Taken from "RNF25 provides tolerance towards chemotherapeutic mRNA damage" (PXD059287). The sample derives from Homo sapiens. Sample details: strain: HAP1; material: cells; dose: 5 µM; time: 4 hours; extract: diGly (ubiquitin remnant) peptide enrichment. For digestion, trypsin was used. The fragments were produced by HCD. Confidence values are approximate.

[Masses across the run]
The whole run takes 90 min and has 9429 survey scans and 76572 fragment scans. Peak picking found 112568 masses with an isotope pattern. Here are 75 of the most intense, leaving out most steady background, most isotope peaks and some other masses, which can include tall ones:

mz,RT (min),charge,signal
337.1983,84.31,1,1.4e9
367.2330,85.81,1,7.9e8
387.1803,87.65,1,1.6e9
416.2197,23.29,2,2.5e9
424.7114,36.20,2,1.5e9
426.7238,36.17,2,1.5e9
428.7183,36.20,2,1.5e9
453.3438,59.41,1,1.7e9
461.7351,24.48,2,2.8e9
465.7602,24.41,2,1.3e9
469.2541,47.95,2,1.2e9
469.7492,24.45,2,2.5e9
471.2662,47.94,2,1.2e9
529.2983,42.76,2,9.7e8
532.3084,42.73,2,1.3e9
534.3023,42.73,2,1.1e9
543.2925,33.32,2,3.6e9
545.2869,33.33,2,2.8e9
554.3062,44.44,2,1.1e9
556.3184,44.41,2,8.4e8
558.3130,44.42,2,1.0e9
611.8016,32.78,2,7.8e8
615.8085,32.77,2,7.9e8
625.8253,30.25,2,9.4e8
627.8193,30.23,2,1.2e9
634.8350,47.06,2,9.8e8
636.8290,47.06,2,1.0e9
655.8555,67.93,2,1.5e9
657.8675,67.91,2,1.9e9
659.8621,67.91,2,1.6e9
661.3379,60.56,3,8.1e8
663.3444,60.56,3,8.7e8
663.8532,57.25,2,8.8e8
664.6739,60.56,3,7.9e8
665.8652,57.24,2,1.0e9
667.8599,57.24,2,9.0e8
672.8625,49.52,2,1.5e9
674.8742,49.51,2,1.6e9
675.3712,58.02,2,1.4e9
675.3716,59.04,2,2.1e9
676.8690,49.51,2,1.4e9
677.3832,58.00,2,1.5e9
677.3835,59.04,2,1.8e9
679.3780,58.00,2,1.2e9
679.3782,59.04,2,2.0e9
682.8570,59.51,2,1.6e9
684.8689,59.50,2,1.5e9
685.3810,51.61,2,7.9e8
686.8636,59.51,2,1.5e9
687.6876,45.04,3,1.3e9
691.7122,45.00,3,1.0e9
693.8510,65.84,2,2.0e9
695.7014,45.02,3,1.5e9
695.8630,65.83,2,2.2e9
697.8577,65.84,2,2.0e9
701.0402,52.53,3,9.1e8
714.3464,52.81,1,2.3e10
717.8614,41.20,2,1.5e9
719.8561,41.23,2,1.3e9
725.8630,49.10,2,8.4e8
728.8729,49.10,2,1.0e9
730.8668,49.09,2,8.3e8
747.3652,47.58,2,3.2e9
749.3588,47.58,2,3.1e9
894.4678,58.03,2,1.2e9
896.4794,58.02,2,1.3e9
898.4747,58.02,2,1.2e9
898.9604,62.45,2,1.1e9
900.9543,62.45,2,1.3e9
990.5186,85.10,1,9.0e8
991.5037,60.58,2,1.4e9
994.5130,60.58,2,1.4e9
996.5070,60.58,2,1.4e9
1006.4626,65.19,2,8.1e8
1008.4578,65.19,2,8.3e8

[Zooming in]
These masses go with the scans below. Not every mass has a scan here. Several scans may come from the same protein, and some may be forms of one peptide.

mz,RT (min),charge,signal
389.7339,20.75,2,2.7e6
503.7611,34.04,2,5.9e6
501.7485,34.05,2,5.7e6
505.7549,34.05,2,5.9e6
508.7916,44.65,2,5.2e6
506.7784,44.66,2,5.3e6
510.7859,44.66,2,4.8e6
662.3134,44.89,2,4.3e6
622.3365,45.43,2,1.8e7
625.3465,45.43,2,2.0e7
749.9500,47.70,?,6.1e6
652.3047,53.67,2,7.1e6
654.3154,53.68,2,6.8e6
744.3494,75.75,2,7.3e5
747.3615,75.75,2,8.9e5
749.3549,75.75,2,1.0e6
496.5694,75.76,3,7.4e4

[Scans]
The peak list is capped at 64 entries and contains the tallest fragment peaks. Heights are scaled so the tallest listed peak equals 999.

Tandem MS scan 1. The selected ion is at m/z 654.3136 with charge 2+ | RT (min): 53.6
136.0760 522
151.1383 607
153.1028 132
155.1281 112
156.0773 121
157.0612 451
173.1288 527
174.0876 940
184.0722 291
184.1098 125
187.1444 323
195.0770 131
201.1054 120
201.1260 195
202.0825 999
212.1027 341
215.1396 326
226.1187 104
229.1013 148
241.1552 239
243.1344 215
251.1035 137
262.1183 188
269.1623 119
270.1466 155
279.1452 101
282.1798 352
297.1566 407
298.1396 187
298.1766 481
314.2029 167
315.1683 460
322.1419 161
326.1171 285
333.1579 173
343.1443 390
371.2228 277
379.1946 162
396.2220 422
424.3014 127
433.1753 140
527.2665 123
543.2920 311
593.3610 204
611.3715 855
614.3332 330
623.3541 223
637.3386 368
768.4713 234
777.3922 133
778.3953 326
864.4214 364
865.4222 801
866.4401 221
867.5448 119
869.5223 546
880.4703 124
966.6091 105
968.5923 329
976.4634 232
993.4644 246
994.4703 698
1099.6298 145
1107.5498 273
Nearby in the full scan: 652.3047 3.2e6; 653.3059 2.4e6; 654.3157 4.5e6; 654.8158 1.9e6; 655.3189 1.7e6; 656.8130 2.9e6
Interpreted peaks:
- y1 +K(+4.03), 151.1383
- y2 +M, 282.1798
- y3 +N, 396.2220
- y4 +F, 543.2920
- y5 +A, 614.3332
- y6 +Y, 777.3922
- y7 +S, 864.4214
- y8 +E, 993.4644
- b2 +NS, 202.0825
- b3 +L, 315.1683
- y3-NH3, 379.1946
- b2-H2O, 184.0722
- b3-H2O, 297.1566
- b3-NH3, 298.1396
- a2, 174.0876
- internal SYA, 322.1419
- internal AFN, 333.1579
- imm Y, 136.0760
ID: NSLESYAFNMK(+4.03) 99%

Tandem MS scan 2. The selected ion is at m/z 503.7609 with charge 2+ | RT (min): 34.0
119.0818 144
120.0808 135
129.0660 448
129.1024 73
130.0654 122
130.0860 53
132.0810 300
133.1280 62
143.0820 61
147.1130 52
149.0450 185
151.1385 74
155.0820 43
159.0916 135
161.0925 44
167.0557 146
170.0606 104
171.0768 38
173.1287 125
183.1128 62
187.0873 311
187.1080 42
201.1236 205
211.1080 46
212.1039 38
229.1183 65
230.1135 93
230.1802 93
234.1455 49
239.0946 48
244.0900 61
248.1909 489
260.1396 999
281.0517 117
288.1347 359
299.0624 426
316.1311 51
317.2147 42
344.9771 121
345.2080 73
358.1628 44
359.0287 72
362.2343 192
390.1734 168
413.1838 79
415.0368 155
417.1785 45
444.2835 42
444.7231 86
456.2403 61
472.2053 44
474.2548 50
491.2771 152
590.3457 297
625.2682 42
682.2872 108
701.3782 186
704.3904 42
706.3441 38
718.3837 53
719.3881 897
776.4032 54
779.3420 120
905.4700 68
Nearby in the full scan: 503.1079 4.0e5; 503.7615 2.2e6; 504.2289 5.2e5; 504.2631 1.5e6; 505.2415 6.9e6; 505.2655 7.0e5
Interpreted peaks:
- y1 +K(+4.03), 151.1385
- y2 +P, 248.1909
- y3 +N, 362.2343
- y4 +E, 491.2771
- y5 +V, 590.3457
- y6 +E, 719.3881
- y7 +W, 905.4700
- b2 +TW, 288.1347
- b3 +E, 417.1785
- y1-H2O, 133.1280
- y2-H2O, 230.1802
- y3-NH3, 345.2080
- y4-NH3, 474.2548
- y6-H2O, 701.3782
- y7-NH3 2+, 444.7231
- a2, 260.1396
- internal EV-CO, 201.1236
- internal EV-H2O, 211.1080
- internal NP, 212.1039
- internal EV, 229.1183
- internal WE, 316.1311
- internal EVE, 358.1628
- internal EVEN, 472.2053
- imm W, 159.0916
ID: TWEVENPK(+4.03) 99%

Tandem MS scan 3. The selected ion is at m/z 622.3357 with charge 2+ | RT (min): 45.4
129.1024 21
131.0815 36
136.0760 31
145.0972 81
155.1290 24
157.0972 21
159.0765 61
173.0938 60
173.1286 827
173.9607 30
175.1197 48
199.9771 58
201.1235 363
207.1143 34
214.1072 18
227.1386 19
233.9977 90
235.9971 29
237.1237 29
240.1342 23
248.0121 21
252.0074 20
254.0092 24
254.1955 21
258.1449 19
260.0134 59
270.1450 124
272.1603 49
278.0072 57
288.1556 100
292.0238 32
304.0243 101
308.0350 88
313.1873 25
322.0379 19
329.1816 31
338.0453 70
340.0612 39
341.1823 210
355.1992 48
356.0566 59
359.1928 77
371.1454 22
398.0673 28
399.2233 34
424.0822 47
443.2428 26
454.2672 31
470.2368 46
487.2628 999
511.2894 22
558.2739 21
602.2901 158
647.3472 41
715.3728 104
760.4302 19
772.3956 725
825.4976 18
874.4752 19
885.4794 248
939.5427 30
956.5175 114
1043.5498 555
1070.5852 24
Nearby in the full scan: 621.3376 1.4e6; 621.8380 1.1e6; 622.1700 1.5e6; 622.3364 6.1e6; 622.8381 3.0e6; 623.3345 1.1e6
Interpreted peaks:
- y1 +R, 175.1197
- y5, 487.2628
- y6 +D, 602.2901
- y7 +L, 715.3728
- y8 +G, 772.3956
- y9 +L, 885.4794
- y9 2+, 443.2428
- y10 +A, 956.5175
- y11 +S, 1043.5498
- b2 +TV, 201.1235
- b3 +S, 288.1556
- b4 +A, 359.1928
- y5-NH3, 470.2368
- b3-H2O, 270.1450
- b4-H2O, 341.1823
- b5-H2O, 454.2672
- b6-H2O, 511.2894
- a2, 173.1286
- internal SA-CO, 131.0815
- internal SA, 159.0765
- internal VSA-H2O, 240.1342
- internal VSA, 258.1449
- internal SAL, 272.1603
- internal SALG, 329.1816
- internal LGLD, 399.2233
ID: TVSALGLDPSGAR 99%

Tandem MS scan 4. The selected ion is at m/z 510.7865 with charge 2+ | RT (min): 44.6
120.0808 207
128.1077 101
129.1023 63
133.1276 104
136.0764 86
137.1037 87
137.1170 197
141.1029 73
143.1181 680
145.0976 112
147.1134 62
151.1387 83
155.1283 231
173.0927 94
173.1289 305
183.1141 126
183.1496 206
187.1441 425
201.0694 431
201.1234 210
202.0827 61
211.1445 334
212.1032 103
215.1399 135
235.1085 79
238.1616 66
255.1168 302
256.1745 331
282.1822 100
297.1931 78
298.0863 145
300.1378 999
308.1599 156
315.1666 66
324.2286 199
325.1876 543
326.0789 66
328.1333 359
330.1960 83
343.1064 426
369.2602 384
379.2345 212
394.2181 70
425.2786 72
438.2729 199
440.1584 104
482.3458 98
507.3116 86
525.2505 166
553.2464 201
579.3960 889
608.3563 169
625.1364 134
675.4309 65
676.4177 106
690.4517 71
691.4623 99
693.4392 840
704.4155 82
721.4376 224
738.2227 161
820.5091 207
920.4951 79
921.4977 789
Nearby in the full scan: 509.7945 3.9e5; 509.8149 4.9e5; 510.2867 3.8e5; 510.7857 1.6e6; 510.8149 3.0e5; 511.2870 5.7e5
Interpreted peaks:
- y1 +K[+8.0142], 155.1283
- y2 +T, 256.1745
- y3 +I, 369.2602
- y4 +I, 482.3458
- y5 +P, 579.3960
- y6 +N, 693.4392
- y7 +C[+125.0477], 921.4977
- b2 +VC[+125.0477], 328.1333
- y1-H2O, 137.1170
- y2-H2O, 238.1616
- y6-H2O, 675.4309
- y6-NH3, 676.4177
- a2, 300.1378
- internal PII, 324.2286
- internal NPI, 325.1876
- internal PIIT, 425.2786
- internal NPII, 438.2729
- internal C[+125.0477]NP, 440.1584
- internal C[+125.0477]NPI, 553.2464
ID: VC[+125.0477]NPIITK[+8.0142] 90%

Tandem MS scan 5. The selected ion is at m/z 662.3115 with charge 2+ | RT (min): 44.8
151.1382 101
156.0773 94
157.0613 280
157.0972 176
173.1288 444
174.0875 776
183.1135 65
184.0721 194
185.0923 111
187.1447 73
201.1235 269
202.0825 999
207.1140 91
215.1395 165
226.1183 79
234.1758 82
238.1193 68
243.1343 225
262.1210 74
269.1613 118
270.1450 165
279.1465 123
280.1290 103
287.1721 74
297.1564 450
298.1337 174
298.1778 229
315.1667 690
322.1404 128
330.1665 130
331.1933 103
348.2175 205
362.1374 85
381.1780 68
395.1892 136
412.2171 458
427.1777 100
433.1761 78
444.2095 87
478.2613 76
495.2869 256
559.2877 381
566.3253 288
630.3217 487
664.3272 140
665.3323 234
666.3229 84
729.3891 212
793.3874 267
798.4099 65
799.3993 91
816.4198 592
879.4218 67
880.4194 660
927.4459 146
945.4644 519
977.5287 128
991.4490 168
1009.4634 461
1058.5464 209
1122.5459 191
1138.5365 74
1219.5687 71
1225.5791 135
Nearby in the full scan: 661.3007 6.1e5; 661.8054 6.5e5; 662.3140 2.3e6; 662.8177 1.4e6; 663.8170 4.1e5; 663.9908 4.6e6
Against scan 1, the neutral mass is about 16.00 Da heavier. Recurring here: scan 1's b2, b3 and y1. Moved by the same mass: that scan's y2 to 298.1778, y3 to 412.2171, y4 to 559.2877, y5 to 630.3217, y6 to 793.3874.
Interpreted peaks:
- y1 +K(+4.03), 151.1382
- y2 +M(+15.99), 298.1778
- y3 +N, 412.2171
- y4 +F, 559.2877
- y5 +A, 630.3217
- y6 +Y, 793.3874
- y7 +S, 880.4194
- y8 +E, 1009.4634
- y9 +L, 1122.5459
- b2 +NS, 202.0825
- b3 +L, 315.1667
- b4 +E, 444.2095
- y2-CH4SO, 234.1758
- y3-CH4SO, 348.2175
- y3-NH3, 395.1892
- y4-CH4SO, 495.2869
- y5-CH4SO, 566.3253
- y6-CH4SO, 729.3891
- y7-CH4SO, 816.4198
- y8-CH4SO, 945.4644
- y8-H2O, 991.4490
- y9-CH4SO, 1058.5464
- b2-H2O, 184.0721
- b3-H2O, 297.1564
- a2, 174.0875
- a3, 287.1721
- internal SL-CO, 173.1288
- internal SL-H2O, 183.1135
- internal SL, 201.1235
- internal LE-CO, 215.1395
- internal LE, 243.1343
- internal FN, 262.1210
- internal SYA, 322.1404
- internal SLE, 330.1665
ID: NSLESYAFNM(+15.99)K(+4.03) 99%

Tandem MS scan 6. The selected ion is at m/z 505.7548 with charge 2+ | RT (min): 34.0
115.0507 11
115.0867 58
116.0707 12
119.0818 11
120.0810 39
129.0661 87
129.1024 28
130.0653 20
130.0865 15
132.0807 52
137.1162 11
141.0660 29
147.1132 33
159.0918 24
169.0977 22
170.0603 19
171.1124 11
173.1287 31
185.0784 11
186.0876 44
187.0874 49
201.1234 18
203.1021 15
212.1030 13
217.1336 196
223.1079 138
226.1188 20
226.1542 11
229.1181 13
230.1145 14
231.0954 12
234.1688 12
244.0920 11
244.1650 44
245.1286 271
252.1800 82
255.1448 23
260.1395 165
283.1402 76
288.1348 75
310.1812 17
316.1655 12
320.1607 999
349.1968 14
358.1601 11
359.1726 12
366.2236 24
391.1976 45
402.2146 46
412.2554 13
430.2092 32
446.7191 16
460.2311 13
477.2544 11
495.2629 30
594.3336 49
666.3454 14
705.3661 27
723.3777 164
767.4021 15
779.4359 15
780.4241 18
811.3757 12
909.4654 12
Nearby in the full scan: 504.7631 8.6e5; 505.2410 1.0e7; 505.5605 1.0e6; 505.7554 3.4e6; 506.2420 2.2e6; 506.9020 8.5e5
Relative to scan 2, this peptide measures about 3.99 Da heavier. Recurring here: scan 2's b2. Shifted by that mass: that scan's y2 to 252.1800, y3 to 366.2236, y4 to 495.2629, y5 to 594.3336, y6 to 723.3777.
Interpreted peaks:
- y2 +PK(+8.01), 252.1800
- y3 +N, 366.2236
- y4 +E, 495.2629
- y5 +V, 594.3336
- y6 +E, 723.3777
- y7 +W, 909.4654
- b2 +TW, 288.1348
- y1-H2O, 137.1162
- y2-H2O, 234.1688
- y3-NH3, 349.1968
- y4-H2O, 477.2544
- y6-H2O, 705.3661
- y7-NH3 2+, 446.7191
- a2, 260.1395
- internal EVE, 358.1601
- imm W, 159.0918
ID: TWEVENPK(+8.01) 99%

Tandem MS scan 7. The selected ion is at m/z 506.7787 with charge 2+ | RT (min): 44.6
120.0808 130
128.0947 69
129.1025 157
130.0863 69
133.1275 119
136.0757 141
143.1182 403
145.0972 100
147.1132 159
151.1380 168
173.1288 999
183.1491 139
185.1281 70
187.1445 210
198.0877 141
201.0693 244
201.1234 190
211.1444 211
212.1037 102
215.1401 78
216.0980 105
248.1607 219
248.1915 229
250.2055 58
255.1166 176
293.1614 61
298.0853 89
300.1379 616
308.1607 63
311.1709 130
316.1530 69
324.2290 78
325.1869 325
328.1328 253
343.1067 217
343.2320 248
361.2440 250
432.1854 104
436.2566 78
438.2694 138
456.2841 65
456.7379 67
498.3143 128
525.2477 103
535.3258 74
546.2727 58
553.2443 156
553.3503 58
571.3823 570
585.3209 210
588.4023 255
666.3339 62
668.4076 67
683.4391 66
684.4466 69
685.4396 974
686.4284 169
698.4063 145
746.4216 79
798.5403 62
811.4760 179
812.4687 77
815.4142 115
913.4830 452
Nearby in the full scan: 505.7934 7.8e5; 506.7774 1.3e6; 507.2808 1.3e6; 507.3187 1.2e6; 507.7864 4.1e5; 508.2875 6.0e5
Compared with scan 4, this peptide measures about 8.02 Da lighter. The peaks in common include that scan's b2. Moved by the same mass: scan 4's y1 to 147.1132, y2 to 248.1607, y3 to 361.2440, y5 to 571.3823, y7 to 913.4830.
Interpreted peaks:
- y1 +K, 147.1132
- y2 +T, 248.1607
- y3 +I, 361.2440
- y5 +PI, 571.3823
- y7 +C[+125.0477]N, 913.4830
- b2 +VC[+125.0477], 328.1328
- y1-H2O, 129.1025
- y1-NH3, 130.0863
- y3-H2O, 343.2320
- a2, 300.1379
- internal PII, 324.2290
- internal NPI, 325.1869
- internal NPII, 438.2694
- internal C[+125.0477]NPI, 553.2443
ID: VC[+125.0477]NPIITK 90%

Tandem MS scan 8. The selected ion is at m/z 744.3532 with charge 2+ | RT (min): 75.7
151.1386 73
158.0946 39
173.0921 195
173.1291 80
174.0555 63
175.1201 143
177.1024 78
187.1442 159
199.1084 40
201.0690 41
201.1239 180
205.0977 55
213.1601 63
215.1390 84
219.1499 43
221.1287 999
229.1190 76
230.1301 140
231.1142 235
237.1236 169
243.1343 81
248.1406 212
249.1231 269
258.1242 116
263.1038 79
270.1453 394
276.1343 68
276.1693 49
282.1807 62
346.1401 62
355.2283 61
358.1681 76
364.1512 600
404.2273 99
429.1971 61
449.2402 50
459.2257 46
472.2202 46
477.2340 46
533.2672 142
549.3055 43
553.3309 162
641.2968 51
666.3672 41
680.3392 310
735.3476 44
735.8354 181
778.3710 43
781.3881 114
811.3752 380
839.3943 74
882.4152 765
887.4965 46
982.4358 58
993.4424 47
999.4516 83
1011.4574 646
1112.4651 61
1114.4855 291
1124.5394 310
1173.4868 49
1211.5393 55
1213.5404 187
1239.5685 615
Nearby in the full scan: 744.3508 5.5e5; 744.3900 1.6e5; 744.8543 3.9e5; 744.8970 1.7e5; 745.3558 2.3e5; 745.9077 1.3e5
Interpreted peaks:
- y1 +R, 175.1201
- y2 +T, 276.1693
- y3 +Q, 404.2273
- y4 +E, 533.2672
- y5 +F, 680.3392
- y6 +M, 811.3752
- y7 +A, 882.4152
- y8 +E, 1011.4574
- y9 +L, 1124.5394
- y10 +D, 1239.5685
- b2 +TF, 249.1231
- b3 +D, 364.1512
- b4 +L, 477.2340
- y1-NH3, 158.0946
- y8-H2O, 993.4424
- b2-H2O, 231.1142
- b3-H2O, 346.1401
- b4-H2O, 459.2257
- a2, 221.1287
- a4, 449.2402
- prec-H2O 2+, 735.3476
- prec-NH3 2+, 735.8354
- internal DL-CO, 201.1239
- internal LE-CO, 215.1390
- internal DL, 229.1190
- internal LE, 243.1343
- internal FD, 263.1038
- internal DLEA, 429.1971
ID: TFDLEAMFEQTR 90%

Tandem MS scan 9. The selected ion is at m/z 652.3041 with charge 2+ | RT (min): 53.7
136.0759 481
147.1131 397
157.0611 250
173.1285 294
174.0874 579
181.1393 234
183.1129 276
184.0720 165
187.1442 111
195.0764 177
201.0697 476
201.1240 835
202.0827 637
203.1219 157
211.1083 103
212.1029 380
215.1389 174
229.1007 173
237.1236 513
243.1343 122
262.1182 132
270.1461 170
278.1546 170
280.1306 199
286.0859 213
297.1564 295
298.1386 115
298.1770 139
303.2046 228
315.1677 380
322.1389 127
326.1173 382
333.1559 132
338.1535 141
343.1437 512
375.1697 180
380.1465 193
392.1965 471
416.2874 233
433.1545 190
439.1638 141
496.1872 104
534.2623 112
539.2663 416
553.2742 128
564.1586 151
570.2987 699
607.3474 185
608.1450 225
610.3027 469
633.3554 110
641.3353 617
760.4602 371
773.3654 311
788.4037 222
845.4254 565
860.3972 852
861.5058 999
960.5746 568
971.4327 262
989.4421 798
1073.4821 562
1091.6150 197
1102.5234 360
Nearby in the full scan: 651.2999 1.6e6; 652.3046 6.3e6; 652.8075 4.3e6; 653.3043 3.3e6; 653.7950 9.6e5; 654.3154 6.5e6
Against scan 1, this peptide measures about 4.02 Da lighter. Recurring here: that scan's b2 and b3. Shifted by that mass: that scan's y2 to 278.1546, y3 to 392.1965, y4 to 539.2663, y5 to 610.3027, y6 to 773.3654.
Interpreted peaks:
- y1 +K, 147.1131
- y2 +M, 278.1546
- y3 +N, 392.1965
- y4 +F, 539.2663
- y5 +A, 610.3027
- y6 +Y, 773.3654
- y7 +S, 860.3972
- y8 +E, 989.4421
- y9 +L, 1102.5234
- b2 +NS, 202.0827
- b3 +L, 315.1677
- y3-NH3, 375.1697
- y8-H2O, 971.4327
- b2-H2O, 184.0720
- b3-H2O, 297.1564
- b3-NH3, 298.1386
- a2, 174.0874
- internal SYA, 322.1389
- internal AFN, 333.1559
- internal ESY, 380.1465
- imm Y, 136.0759
ID: NSLESYAFNMK 99%

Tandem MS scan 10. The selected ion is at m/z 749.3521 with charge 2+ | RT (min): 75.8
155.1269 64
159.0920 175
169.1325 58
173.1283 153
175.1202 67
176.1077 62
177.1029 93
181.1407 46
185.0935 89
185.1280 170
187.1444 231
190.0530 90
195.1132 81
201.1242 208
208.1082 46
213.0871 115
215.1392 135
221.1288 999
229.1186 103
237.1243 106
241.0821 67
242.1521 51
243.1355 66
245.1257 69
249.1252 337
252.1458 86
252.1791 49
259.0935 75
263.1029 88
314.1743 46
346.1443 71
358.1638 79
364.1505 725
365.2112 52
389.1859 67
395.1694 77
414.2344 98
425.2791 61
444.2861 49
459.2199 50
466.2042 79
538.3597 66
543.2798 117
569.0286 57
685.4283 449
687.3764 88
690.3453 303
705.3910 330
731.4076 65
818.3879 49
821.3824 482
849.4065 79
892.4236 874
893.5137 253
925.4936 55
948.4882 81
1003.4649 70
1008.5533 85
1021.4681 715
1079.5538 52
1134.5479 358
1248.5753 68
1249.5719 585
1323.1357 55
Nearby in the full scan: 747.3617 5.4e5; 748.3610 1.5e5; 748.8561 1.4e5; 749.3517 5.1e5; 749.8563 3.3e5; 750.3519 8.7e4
Relative to scan 8, this peptide measures about 10.00 Da heavier. The peaks in common include that scan's b2 and b3. Moved by the same mass: scan 8's y3 to 414.2344, y5 to 690.3453, y6 to 821.3824, y7 to 892.4236, y8 to 1021.4681.
Interpreted peaks:
- y1 +R(+10.01), 185.1280
- y3 +QT, 414.2344
- y4 +E, 543.2798
- y5 +F, 690.3453
- y6 +M, 821.3824
- y7 +A, 892.4236
- y8 +E, 1021.4681
- y9 +L, 1134.5479
- y10 +D, 1249.5719
- b2 +TF, 249.1252
- b3 +D, 364.1505
- y8-H2O, 1003.4649
- b3-H2O, 346.1443
- b4-H2O, 459.2199
- a2, 221.1288
- internal DL-CO, 201.1242
- internal LE-CO, 215.1392
- internal DL, 229.1186
- internal LE, 243.1355
- internal FD, 263.1029
- internal LEA, 314.1743
- internal DLE, 358.1638
ID: TFDLEAMFEQTR(+10.01) 99%

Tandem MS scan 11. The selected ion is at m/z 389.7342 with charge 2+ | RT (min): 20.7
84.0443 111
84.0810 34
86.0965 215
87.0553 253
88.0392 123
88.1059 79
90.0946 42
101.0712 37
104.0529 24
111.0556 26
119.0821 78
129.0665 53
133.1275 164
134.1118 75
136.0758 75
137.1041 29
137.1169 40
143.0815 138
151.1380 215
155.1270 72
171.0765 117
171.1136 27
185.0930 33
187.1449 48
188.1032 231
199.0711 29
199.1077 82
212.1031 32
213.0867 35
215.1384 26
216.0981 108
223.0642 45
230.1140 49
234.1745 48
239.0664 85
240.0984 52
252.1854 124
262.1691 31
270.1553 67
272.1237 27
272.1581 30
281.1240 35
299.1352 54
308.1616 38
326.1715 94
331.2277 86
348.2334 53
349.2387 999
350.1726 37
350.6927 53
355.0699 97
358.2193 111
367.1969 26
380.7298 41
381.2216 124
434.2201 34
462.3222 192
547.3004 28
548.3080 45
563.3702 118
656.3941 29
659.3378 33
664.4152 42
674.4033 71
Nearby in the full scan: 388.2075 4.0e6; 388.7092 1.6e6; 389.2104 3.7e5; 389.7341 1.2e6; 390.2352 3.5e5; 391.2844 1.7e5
Interpreted peaks:
- y1 +K(+4.03), 151.1380
- y2 +T, 252.1854
- y3 +P, 349.2387
- y4 +I, 462.3222
- y5 +T, 563.3702
- y6 +T, 664.4152
- b2 +NT, 216.0981
- y1-H2O, 133.1275
- y1-NH3, 134.1118
- y2-H2O, 234.1745
- y3-H2O, 331.2277
- b2-NH3, 199.0711
- b3-H2O, 299.1352
- a1, 87.0553
- a2, 188.1032
- prec-H2O 2+, 380.7298
- prec-NH3 2+, 381.2216
- internal PT-CO, 171.1136
- internal TI-CO, 187.1449
- internal PT, 199.1077
- internal TI, 215.1384
- imm L/I, 86.0965
ID: NTTIPTK(+4.03) 99%

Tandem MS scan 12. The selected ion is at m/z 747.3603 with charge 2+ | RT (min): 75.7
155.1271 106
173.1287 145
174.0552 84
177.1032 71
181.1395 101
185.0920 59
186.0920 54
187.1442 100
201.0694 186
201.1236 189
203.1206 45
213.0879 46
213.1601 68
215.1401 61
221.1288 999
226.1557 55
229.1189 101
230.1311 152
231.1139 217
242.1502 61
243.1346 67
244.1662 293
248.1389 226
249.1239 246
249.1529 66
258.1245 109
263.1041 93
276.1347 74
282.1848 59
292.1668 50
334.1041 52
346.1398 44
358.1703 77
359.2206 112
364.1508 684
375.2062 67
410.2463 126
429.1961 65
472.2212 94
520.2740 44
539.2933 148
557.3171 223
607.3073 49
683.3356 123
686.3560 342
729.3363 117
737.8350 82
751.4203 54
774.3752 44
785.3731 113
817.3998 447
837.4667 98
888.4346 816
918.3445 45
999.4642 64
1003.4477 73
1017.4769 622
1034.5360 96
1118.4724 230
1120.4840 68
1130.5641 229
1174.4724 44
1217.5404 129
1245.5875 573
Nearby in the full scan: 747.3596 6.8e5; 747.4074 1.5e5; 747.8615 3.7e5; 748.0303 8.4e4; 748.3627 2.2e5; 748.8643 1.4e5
Against scan 8, the neutral mass is about 6.01 Da heavier. Recurring here: that scan's b2 and b3. Shifted by that mass: scan 8's y1 to 181.1395, y2 to 282.1848, y3 to 410.2463, y4 to 539.2933, y5 to 686.3560.
Interpreted peaks:
- y1 +R(+6.02), 181.1395
- y2 +T, 282.1848
- y3 +Q, 410.2463
- y4 +E, 539.2933
- y5 +F, 686.3560
- y6 +M, 817.3998
- y7 +A, 888.4346
- y8 +E, 1017.4769
- y9 +L, 1130.5641
- y10 +D, 1245.5875
- b2 +TF, 249.1239
- b3 +D, 364.1508
- y8-H2O, 999.4642
- b2-H2O, 231.1139
- b3-H2O, 346.1398
- a2, 221.1288
- internal DL-CO, 201.1236
- internal LE-CO, 215.1401
- internal DL, 229.1189
- internal LE, 243.1346
- internal FD, 263.1041
- internal DLEA, 429.1961
ID: TFDLEAMFEQTR(+6.02) 99%

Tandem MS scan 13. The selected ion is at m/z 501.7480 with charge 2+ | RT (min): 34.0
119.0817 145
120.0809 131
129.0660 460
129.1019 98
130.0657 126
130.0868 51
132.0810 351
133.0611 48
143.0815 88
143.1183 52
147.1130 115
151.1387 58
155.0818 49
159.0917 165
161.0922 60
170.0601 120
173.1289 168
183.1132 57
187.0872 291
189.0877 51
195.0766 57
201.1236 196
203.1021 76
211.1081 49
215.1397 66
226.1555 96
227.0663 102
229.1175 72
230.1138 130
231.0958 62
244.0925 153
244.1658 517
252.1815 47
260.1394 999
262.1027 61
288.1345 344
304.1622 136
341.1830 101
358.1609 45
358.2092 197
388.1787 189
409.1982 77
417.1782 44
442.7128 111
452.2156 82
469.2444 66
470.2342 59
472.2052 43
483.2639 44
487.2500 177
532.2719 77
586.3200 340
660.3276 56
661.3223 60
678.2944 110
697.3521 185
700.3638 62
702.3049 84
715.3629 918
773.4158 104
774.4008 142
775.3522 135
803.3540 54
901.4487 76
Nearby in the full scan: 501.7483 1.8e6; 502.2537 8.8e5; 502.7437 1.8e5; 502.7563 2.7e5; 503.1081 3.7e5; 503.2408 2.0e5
Compared with scan 2, the neutral mass is about 4.03 Da lighter. The peaks in common include that scan's b2 and b3. Shifted by that mass: scan 2's y1 to 147.1130, y2 to 244.1658, y3 to 358.2092, y4 to 487.2500, y5 to 586.3200.
Interpreted peaks:
- y1 +K, 147.1130
- y2 +P, 244.1658
- y3 +N, 358.2092
- y4 +E, 487.2500
- y5 +V, 586.3200
- y6 +E, 715.3629
- y7 +W, 901.4487
- b2 +TW, 288.1345
- b3 +E, 417.1782
- y1-H2O, 129.1019
- y1-NH3, 130.0868
- y2-H2O, 226.1555
- y3-NH3, 341.1830
- y4-H2O, 469.2444
- y6-H2O, 697.3521
- y7-NH3 2+, 442.7128
- a2, 260.1394
- internal EV-CO, 201.1236
- internal EV-H2O, 211.1081
- internal EV, 229.1175
- internal EN, 244.0925
- internal EVE, 358.1609
- internal EVEN, 472.2052
- imm W, 159.0917
ID: TWEVENPK 99%

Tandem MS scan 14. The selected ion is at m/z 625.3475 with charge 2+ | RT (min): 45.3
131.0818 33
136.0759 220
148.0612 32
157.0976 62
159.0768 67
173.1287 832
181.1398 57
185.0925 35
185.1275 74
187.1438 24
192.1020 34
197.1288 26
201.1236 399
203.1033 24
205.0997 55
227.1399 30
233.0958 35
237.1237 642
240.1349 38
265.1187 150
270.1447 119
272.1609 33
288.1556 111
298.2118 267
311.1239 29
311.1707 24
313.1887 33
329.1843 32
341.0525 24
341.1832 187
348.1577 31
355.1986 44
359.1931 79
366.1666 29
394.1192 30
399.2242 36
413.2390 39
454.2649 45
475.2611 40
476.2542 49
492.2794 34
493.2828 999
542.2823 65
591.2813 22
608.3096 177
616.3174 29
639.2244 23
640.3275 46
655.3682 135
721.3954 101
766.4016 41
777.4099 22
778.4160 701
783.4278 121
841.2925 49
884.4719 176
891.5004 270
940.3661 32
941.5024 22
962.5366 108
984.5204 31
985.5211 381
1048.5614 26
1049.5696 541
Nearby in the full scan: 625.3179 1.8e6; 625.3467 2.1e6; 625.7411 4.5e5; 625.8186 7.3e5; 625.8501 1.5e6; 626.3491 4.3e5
Compared with scan 3, this peptide measures about 6.02 Da heavier. The peaks in common include scan 3's b2, b3 and b4. Shifted by that mass: that scan's y1 to 181.1398, y5 to 493.2828, y6 to 608.3096, y7 to 721.3954, y8 to 778.4160.
Interpreted peaks:
- y1 +R(+6.02), 181.1398
- y5, 493.2828
- y6 +D, 608.3096
- y7 +L, 721.3954
- y8 +G, 778.4160
- y9 +L, 891.5004
- y10 +A, 962.5366
- y11 +S, 1049.5696
- b2 +TV, 201.1236
- b3 +S, 288.1556
- b4 +A, 359.1931
- b10, 941.5024
- y5-NH3, 476.2542
- y6-NH3, 591.2813
- b3-H2O, 270.1447
- b4-H2O, 341.1832
- b5-H2O, 454.2649
- a2, 173.1287
- internal SA-CO, 131.0818
- internal PS-CO, 157.0976
- internal SA, 159.0768
- internal PS, 185.0925
- internal AL, 185.1275
- internal SAL, 272.1609
- internal SALG, 329.1843
- internal LGLD, 399.2242
ID: TVSALGLDPSGAR(+6.02) 99%

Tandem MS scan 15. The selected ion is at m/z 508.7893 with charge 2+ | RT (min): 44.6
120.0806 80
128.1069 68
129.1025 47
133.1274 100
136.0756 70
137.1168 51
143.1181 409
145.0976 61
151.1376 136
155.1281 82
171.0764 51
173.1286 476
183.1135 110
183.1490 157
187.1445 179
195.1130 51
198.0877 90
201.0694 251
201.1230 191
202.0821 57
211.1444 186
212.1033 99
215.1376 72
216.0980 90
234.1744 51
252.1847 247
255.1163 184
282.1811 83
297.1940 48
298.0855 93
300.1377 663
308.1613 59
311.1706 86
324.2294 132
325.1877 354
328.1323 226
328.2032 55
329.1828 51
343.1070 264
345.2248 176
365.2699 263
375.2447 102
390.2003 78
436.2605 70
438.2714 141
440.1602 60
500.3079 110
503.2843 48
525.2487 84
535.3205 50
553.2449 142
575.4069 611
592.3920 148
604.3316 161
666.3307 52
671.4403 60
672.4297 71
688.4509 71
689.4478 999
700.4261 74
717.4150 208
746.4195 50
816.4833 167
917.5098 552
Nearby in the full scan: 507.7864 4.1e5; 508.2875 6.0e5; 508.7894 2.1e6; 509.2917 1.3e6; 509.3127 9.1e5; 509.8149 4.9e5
Relative to scan 7, this peptide measures about 4.02 Da heavier. Recurring here: that scan's b2. Moved by the same mass: that scan's y1 to 151.1376, y2 to 252.1847, y3 to 365.2699, y5 to 575.4069, y7 to 917.5098.
Interpreted peaks:
- y1 +K[+4.0251], 151.1376
- y2 +T, 252.1847
- y3 +I, 365.2699
- y5 +PI, 575.4069
- y6 +N, 689.4478
- y6 2+, 345.2248
- y7 +C[+125.0477], 917.5098
- b2 +VC[+125.0477], 328.1323
- y1-H2O, 133.1274
- y2-H2O, 234.1744
- y6-H2O, 671.4403
- y6-NH3, 672.4297
- a2, 300.1377
- internal PII, 324.2294
- internal NPI, 325.1877
- internal NPII, 438.2714
- internal C[+125.0477]NP, 440.1602
- internal C[+125.0477]NPI, 553.2449
ID: VC[+125.0477]NPIITK[+4.0251] 80%

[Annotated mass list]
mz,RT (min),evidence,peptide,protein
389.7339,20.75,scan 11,NTTIPTK(+4.03),HSPA8 (or a close relative)
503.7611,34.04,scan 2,TWEVENPK(+4.03),WDR70
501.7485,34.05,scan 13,TWEVENPK,WDR70
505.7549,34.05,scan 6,TWEVENPK(+8.01),WDR70
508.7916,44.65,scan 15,VC[+125.0477]NPIITK[+4.0251] (uncertain),"HSPA8, if the peptide is right"
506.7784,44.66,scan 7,VC[+125.0477]NPIITK,HSPA8
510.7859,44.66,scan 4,VC[+125.0477]NPIITK[+8.0142],HSPA8
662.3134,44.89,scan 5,NSLESYAFNM(+15.99)K(+4.03),HSPA8
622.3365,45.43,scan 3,TVSALGLDPSGAR,WDR70
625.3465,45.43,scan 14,TVSALGLDPSGAR(+6.02),WDR70
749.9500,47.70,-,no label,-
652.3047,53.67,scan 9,NSLESYAFNMK,HSPA8
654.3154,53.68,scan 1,NSLESYAFNMK(+4.03),HSPA8
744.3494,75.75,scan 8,TFDLEAMFEQTR,WDR70
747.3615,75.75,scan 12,TFDLEAMFEQTR(+6.02),WDR70
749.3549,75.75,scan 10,TFDLEAMFEQTR(+10.01),WDR70
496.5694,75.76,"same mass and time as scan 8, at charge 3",TFDLEAMFEQTR,WDR70

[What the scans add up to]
- Scans 1, 4, 5, 7, 9 and 11: 3 peptides of Heat shock cognate 71 kDa protein (HSPA8, P11142). These scans cover residues 417-423, 540-550 and 602-609 of its 646 residues. 1 of the peptides could also come from a close relative. Scan 15 may belong here too.
- Scans 2, 3, 6, 8, 10, 12, 13 and 14: 3 peptides of WD repeat-containing protein 70 (WDR70, Q9NW82). These scans cover residues 36-47, 184-196 and 310-317 of its 654 residues.